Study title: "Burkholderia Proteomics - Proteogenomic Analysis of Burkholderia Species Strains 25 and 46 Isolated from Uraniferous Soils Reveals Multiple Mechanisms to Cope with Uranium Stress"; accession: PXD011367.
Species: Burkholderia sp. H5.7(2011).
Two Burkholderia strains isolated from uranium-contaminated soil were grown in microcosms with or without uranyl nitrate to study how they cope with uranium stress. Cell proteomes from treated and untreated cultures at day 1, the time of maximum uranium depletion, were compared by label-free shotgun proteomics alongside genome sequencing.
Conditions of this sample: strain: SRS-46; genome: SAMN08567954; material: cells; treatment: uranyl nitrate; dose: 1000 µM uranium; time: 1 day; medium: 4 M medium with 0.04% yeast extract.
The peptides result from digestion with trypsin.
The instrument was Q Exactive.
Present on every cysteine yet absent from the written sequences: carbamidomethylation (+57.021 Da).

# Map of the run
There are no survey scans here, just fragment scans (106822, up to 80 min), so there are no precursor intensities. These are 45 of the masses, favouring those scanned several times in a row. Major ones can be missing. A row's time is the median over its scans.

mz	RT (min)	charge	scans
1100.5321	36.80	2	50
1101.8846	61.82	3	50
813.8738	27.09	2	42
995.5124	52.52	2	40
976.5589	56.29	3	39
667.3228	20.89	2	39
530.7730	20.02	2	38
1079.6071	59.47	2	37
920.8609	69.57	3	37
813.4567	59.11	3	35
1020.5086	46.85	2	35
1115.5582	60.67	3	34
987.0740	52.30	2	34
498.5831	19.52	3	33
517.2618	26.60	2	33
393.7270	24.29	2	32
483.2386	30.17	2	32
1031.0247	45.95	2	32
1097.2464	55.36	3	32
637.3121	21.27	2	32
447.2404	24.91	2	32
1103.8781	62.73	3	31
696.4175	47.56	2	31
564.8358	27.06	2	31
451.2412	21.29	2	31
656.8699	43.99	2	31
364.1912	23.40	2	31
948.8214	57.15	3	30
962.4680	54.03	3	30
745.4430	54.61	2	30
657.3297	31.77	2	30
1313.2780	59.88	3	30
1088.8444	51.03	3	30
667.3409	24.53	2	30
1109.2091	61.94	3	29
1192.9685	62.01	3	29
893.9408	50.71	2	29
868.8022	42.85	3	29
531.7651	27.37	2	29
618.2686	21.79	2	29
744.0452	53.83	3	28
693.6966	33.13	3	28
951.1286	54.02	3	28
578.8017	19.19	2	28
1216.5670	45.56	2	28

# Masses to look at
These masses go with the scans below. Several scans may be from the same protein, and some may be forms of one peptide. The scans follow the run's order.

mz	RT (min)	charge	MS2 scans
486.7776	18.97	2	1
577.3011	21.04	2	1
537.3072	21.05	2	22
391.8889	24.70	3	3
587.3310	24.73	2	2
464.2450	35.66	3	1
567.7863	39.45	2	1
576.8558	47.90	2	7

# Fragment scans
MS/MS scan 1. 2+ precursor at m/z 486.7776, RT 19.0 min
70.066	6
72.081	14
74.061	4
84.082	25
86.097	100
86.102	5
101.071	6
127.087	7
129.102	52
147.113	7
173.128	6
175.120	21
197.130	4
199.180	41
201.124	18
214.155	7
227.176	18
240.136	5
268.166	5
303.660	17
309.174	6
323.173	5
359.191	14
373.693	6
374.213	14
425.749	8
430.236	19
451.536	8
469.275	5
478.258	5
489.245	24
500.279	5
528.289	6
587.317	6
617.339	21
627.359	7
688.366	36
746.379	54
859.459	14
Call: LLEKDAQR - 0.99
Protein: Type II secretion system protein E (VL15_19655, A0A0J5WKA1, Burkholderia cepacia)
Peak annotations: 84.082 is imm. K-NH3, 86.097 is imm. L/I, 101.071 is imm. Q, 175.120 is y(1), 199.180 is a(2), 227.176 is b(2), 309.174 is y(5)++, 373.693 is y(6)++, 374.213 is y(3), 430.236 is y(7)++, 478.258 is precursor-NH3++, 489.245 is y(4), 617.339 is y(5), 746.379 is y(6), 859.459 is y(7)

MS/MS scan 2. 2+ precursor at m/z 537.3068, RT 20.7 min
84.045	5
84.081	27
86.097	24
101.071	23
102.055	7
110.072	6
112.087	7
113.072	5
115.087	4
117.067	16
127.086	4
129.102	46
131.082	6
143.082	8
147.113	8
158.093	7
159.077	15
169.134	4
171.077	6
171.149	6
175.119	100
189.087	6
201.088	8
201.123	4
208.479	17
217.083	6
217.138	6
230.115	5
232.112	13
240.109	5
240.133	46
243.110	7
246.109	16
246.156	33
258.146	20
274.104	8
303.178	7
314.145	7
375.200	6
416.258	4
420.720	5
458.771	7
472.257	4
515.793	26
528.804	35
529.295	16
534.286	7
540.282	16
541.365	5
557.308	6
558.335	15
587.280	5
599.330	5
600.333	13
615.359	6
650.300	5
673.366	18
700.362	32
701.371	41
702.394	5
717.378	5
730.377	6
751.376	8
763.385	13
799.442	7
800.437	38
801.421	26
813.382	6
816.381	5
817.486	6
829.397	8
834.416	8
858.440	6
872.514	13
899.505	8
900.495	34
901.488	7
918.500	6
Call: none found

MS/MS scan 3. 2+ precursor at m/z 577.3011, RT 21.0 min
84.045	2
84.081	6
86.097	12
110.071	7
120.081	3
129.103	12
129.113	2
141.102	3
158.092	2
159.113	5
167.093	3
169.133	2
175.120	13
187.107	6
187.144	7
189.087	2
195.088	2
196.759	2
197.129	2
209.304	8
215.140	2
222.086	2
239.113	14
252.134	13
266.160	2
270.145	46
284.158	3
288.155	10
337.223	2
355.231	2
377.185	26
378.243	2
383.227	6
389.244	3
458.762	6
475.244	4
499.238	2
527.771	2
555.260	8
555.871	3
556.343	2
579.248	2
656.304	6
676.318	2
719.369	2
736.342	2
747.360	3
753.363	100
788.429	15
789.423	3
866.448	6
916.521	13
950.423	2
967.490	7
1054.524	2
Call: VSTLPTGHGER - 0.99
Protein: Type II secretion system protein E (VL15_19655, A0A0J5WKA1, Burkholderia cepacia)
Peak annotations: 84.045 is imm. E-H2O, 86.097 is imm. L/I, 110.071 is imm. H, 129.113 is imm. R, 158.092 is y(1)-NH3, 159.113 is a(2), 167.093 is int(GH-CO), 175.120 is y(1), 187.107 is b(2), 187.144 is int(TL-CO), 189.087 is int(ST), 195.088 is int(GH), 197.129 is int(TL-H2O), 215.140 is int(TL), 270.145 is b(3)-H2O, 288.155 is b(3), 377.185 is y(7)++, 383.227 is b(4)-H2O, 475.244 is y(9)-H2O++, 527.771 is y(10)++, 555.260 is y(5), 579.248 is int(PTGHGE), 656.304 is y(6), 736.342 is y(7)-NH3, 753.363 is y(7), 866.448 is y(8), 967.490 is y(9), 1054.524 is y(10)

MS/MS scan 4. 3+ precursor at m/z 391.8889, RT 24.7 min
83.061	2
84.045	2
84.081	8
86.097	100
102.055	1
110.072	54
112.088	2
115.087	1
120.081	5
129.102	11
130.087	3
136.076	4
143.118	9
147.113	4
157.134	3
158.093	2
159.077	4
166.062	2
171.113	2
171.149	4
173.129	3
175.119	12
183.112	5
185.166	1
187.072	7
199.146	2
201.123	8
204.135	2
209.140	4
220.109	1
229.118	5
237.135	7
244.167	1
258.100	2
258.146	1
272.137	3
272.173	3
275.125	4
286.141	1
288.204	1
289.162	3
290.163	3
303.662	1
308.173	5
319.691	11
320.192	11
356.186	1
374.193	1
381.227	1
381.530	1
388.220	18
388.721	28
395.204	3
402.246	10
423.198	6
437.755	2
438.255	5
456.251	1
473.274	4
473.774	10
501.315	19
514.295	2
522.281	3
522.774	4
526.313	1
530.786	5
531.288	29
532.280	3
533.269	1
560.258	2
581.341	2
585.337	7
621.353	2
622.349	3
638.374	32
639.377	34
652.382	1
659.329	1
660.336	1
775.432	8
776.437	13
Call: IDAVHHVLNR - 0.99
Protein: ATP-dependent protease (WJ35_13085, A0A1B4LFI5, Burkholderia ubonensis)
Peak annotations: 86.097 is imm. L/I, 110.072 is imm. H, 112.088 is imm. R-NH3, 143.118 is int(AV-CO), 158.093 is y(1)-NH3, 159.077 is int(DA-CO), 171.113 is int(AV), 175.119 is y(1), 187.072 is int(DA), 201.123 is a(2), 209.140 is int(VH-CO), 229.118 is b(2), 237.135 is int(VH), 272.137 is y(2)-NH3, 275.125 is int(HH), 286.141 is int(DAV), 289.162 is y(2), 308.173 is int(AVH), 319.691 is y(5)++, 374.193 is int(VHH), 388.220 is y(6)++, 402.246 is y(3), 423.198 is int(DAVH), 437.755 is y(7)++, 473.274 is y(8)++, 501.315 is y(4), 530.786 is y(9)++, 621.353 is y(5)-NH3, 638.374 is y(5), 775.432 is y(6)

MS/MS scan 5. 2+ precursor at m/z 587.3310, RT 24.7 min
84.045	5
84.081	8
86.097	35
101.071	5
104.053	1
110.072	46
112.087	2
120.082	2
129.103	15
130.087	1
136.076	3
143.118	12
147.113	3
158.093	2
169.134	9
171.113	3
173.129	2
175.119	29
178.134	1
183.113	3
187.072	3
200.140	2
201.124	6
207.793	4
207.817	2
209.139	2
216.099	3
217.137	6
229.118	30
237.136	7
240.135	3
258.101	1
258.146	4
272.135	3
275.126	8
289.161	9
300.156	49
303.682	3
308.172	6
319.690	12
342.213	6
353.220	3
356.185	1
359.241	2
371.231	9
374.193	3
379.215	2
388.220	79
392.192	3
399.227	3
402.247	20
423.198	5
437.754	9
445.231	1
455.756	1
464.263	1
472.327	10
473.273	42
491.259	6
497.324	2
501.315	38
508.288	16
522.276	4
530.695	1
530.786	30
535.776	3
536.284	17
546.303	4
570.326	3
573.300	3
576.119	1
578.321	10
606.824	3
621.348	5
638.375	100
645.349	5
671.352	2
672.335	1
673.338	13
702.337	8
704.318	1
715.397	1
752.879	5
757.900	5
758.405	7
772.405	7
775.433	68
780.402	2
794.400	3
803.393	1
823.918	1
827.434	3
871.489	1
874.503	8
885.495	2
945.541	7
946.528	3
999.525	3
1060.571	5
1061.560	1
The same neutral mass as scan 4, at another charge and at about the same time. Shared peaks include scan 4's y(4), y(5), y(5)++, y(6), y(6)++, y(7)++, y(8)++ and y(9)++.
Call: IDAVHHVLNR - 0.99
Protein: ATP-dependent protease (WJ35_13085, A0A1B4LFI5, Burkholderia ubonensis)
Peak annotations: 86.097 is imm. L/I, 110.072 is imm. H, 112.087 is imm. R-NH3, 143.118 is int(AV-CO), 158.093 is y(1)-NH3, 171.113 is int(AV), 175.119 is y(1), 187.072 is int(DA), 201.124 is a(2), 209.139 is int(VH-CO), 229.118 is b(2), 237.136 is int(VH), 272.135 is y(2)-NH3, 275.126 is int(HH), 289.161 is y(2), 300.156 is b(3), 308.172 is int(AVH), 319.690 is y(5)++, 371.231 is a(4), 374.193 is int(VHH), 388.220 is y(6)++, 399.227 is b(4), 402.247 is y(3), 423.198 is int(DAVH), 437.754 is y(7)++, 445.231 is int(AVHH), 464.263 is int(HVLN), 473.273 is y(8)++, 501.315 is y(4), 508.288 is a(5), 522.276 is y(9)-NH3++, 530.786 is y(9)++, 536.284 is b(5), 578.321 is precursor-H2O++, 621.348 is y(5)-NH3, 638.375 is y(5), 645.349 is a(6), 673.338 is b(6), 758.405 is y(6)-NH3, 772.405 is b(7), 775.433 is y(6), 874.503 is y(7), 885.495 is b(8), 945.541 is y(8), 1060.571 is y(9)

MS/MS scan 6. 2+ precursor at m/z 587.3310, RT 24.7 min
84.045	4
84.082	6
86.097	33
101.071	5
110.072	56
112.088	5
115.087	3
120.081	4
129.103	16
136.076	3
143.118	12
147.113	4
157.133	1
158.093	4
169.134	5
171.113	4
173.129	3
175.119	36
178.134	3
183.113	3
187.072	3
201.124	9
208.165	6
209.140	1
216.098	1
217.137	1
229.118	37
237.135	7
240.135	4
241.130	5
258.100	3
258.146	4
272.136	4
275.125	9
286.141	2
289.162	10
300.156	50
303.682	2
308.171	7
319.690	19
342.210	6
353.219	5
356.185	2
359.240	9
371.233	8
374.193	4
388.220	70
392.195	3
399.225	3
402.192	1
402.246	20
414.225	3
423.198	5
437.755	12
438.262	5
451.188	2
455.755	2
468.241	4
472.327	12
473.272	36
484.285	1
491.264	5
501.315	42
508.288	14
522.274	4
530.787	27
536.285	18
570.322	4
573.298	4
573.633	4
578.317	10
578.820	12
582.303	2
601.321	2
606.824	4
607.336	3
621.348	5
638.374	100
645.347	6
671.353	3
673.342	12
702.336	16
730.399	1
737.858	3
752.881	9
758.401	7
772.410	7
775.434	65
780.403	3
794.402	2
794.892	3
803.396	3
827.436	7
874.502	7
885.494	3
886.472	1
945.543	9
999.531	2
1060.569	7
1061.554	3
The same precursor as scan 5 and at about the same time. Recurring here: scan 5's y(6), y(6)++, y(7), y(7)++, y(8), y(8)++, y(9) and y(9)++.
Call: IDAVHHVLNR - 0.99
Protein: ATP-dependent protease (WJ35_13085, A0A1B4LFI5, Burkholderia ubonensis)
Peak annotations: 86.097 is imm. L/I, 110.072 is imm. H, 112.088 is imm. R-NH3, 143.118 is int(AV-CO), 158.093 is y(1)-NH3, 171.113 is int(AV), 175.119 is y(1), 187.072 is int(DA), 201.124 is a(2), 209.140 is int(VH-CO), 229.118 is b(2), 237.135 is int(VH), 272.136 is y(2)-NH3, 275.125 is int(HH), 286.141 is int(DAV), 289.162 is y(2), 300.156 is b(3), 308.171 is int(AVH), 319.690 is y(5)++, 374.193 is int(VHH), 388.220 is y(6)++, 399.225 is b(4), 402.246 is y(3), 423.198 is int(DAVH), 437.755 is y(7)++, 473.272 is y(8)++, 484.285 is y(4)-NH3, 491.264 is b(9)-H2O++, 501.315 is y(4), 508.288 is a(5), 522.274 is y(9)-NH3++, 530.787 is y(9)++, 536.285 is b(5), 578.820 is precursor-NH3++, 621.348 is y(5)-NH3, 638.374 is y(5), 645.347 is a(6), 673.342 is b(6), 758.401 is y(6)-NH3, 772.410 is b(7), 775.434 is y(6), 874.502 is y(7), 885.494 is b(8), 945.543 is y(8), 999.531 is b(9), 1060.569 is y(9)

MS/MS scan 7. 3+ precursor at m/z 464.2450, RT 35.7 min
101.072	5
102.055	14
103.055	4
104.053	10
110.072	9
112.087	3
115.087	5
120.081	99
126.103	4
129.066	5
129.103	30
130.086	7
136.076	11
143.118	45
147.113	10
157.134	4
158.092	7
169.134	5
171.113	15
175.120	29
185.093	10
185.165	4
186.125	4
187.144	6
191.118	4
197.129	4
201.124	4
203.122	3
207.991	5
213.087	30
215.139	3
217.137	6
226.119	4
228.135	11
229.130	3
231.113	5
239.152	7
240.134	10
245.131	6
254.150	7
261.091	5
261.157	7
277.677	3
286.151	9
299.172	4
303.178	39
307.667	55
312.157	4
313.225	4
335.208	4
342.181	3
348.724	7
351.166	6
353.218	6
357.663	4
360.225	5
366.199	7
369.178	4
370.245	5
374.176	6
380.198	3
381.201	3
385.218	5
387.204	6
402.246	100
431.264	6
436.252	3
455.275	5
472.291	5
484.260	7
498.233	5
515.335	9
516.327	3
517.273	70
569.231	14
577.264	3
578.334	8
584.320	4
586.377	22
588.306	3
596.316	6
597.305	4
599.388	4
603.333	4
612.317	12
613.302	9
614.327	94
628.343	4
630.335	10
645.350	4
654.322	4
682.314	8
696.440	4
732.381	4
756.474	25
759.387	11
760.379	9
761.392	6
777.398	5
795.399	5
Call: QKLMEFPDVGAR - 0.99
Protein: ATP-dependent protease (WJ35_13085, A0A1B4LFI5, Burkholderia ubonensis)
Peak annotations: 101.072 is a(1), 102.055 is imm. E, 104.053 is imm. M, 112.087 is imm. R-NH3, 120.081 is imm. F, 129.066 is int(GA), 158.092 is y(1)-NH3, 175.120 is y(1), 185.093 is int(PD-CO), 213.087 is int(PD), 217.137 is int(LM-CO), 228.135 is int(VGA), 229.130 is y(2)-NH3, 239.152 is b(2)-H2O, 240.134 is b(2)-NH3, 245.131 is int(LM), 261.091 is int(ME), 286.151 is y(3)-NH3, 303.178 is y(3), 307.667 is y(6)++, 312.157 is int(PDV), 353.218 is b(3)-NH3, 369.178 is int(PDVG), 370.245 is b(3), 374.176 is int(LME), 380.198 is b(6)-H2O++, 381.201 is y(7)++, 385.218 is y(4)-NH3, 402.246 is y(4), 484.260 is b(4)-NH3, 517.273 is y(5), 596.316 is y(6)-H2O, 597.305 is y(6)-NH3, 612.317 is b(5)-H2O, 613.302 is b(5)-NH3, 614.327 is y(6), 630.335 is b(5), 759.387 is b(6)-H2O, 761.392 is y(7), 777.398 is b(6)

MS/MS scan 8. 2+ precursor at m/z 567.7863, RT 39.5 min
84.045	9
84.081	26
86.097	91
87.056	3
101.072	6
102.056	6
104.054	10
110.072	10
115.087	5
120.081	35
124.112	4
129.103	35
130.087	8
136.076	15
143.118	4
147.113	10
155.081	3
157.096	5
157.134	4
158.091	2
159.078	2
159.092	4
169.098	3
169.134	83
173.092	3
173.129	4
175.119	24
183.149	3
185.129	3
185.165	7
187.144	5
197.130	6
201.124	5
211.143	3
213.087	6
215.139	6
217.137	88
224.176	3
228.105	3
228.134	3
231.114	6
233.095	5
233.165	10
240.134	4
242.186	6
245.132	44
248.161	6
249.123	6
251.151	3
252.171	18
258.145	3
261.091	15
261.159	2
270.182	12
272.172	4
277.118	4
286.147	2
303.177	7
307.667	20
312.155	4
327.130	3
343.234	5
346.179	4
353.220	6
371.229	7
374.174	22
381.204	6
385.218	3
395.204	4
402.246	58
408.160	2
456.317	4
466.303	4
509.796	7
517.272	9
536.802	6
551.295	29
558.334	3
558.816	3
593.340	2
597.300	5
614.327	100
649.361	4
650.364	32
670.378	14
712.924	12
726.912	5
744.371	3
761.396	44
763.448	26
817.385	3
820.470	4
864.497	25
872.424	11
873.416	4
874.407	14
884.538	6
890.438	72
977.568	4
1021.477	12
Against scan 7, this peptide measures about 256.16 Da lighter. The peaks in common include scan 7's y(1), y(3), y(4), y(5), y(6), y(6)++, y(7) and y(7)++. Shifted by that mass: scan 7's b(5) to 374.174 (b(3) here).
Call: LMEFPDVGAR - 0.99
Protein: ATP-dependent protease (WJ35_13085, A0A1B4LFI5, Burkholderia ubonensis)
Peak annotations: 84.045 is imm. E-H2O, 86.097 is imm. L/I, 102.056 is imm. E, 104.054 is imm. M, 120.081 is imm. F, 129.103 is int(VG-CO), 157.096 is int(VG), 158.091 is y(1)-NH3, 175.119 is y(1), 213.087 is int(PD), 217.137 is a(2), 228.134 is int(VGA), 233.095 is int(ME-CO), 245.132 is b(2), 249.123 is int(EF-CO), 261.091 is int(ME), 277.118 is int(EF), 303.177 is y(3), 307.667 is y(6)++, 312.155 is int(PDV), 346.179 is a(3), 374.174 is b(3), 381.204 is y(7)++, 385.218 is y(4)-NH3, 402.246 is y(4), 408.160 is int(MEF), 517.272 is y(5), 597.300 is y(6)-NH3, 614.327 is y(6), 744.371 is y(7)-NH3, 761.396 is y(7), 872.424 is y(8)-H2O, 873.416 is y(8)-NH3, 890.438 is y(8), 1021.477 is y(9)

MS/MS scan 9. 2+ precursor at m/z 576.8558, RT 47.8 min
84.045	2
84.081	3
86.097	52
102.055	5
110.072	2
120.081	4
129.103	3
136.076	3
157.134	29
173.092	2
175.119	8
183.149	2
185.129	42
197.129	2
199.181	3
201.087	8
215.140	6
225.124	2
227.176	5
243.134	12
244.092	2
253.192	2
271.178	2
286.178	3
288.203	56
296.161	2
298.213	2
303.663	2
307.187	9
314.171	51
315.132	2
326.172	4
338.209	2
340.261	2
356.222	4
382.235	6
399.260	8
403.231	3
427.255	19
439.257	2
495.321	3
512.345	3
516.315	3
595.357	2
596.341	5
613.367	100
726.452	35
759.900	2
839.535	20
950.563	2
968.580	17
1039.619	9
Call: LAELLPLDLR - 0.99
Protein: ATP-dependent protease (WJ35_13085, A0A1B4LFI5, Burkholderia ubonensis)
Peak annotations: 84.045 is imm. E-H2O, 86.097 is imm. L/I, 102.055 is imm. E, 157.134 is a(2), 173.092 is int(AE-CO), 175.119 is y(1), 185.129 is b(2), 199.181 is int(LL-CO), 201.087 is int(AE), 215.140 is int(EL-CO), 225.124 is int(EL-H2O), 227.176 is int(LL), 243.134 is int(EL), 271.178 is y(2)-NH3, 286.178 is a(3), 288.203 is y(2), 296.161 is b(3)-H2O, 307.187 is y(5)++, 314.171 is b(3), 326.172 is int(PLD), 399.260 is a(4), 403.231 is y(3), 427.255 is b(4), 439.257 is int(LPLD), 516.315 is y(4), 595.357 is y(5)-H2O, 596.341 is y(5)-NH3, 613.367 is y(5), 726.452 is y(6), 839.535 is y(7), 950.563 is y(8)-H2O, 968.580 is y(8), 1039.619 is y(9)

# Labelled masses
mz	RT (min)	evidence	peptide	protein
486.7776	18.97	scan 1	LLEKDAQR	Type II secretion system protein E (A0A0J5WKA1)
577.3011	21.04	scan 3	VSTLPTGHGER	Type II secretion system protein E (A0A0J5WKA1)
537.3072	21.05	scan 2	no label	-
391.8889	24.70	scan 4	IDAVHHVLNR	ATP-dependent protease (A0A1B4LFI5)
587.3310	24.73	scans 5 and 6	IDAVHHVLNR	ATP-dependent protease (A0A1B4LFI5)
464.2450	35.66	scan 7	QKLMEFPDVGAR	ATP-dependent protease (A0A1B4LFI5)
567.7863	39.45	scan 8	LMEFPDVGAR	ATP-dependent protease (A0A1B4LFI5)
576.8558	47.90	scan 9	LAELLPLDLR	ATP-dependent protease (A0A1B4LFI5)

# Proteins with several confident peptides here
- Scans 1 and 3: 2 peptides of Type II secretion system protein E (VL15_19655, A0A0J5WKA1, Burkholderia cepacia). These scans cover residues 219-229 and 234-241 of its 499 residues.
- Scans 4, 5, 6, 7, 8 and 9: 4 peptides of ATP-dependent protease (WJ35_13085, A0A1B4LFI5, Burkholderia ubonensis). These scans cover residues 176-185 and 188-209 of its 213 residues.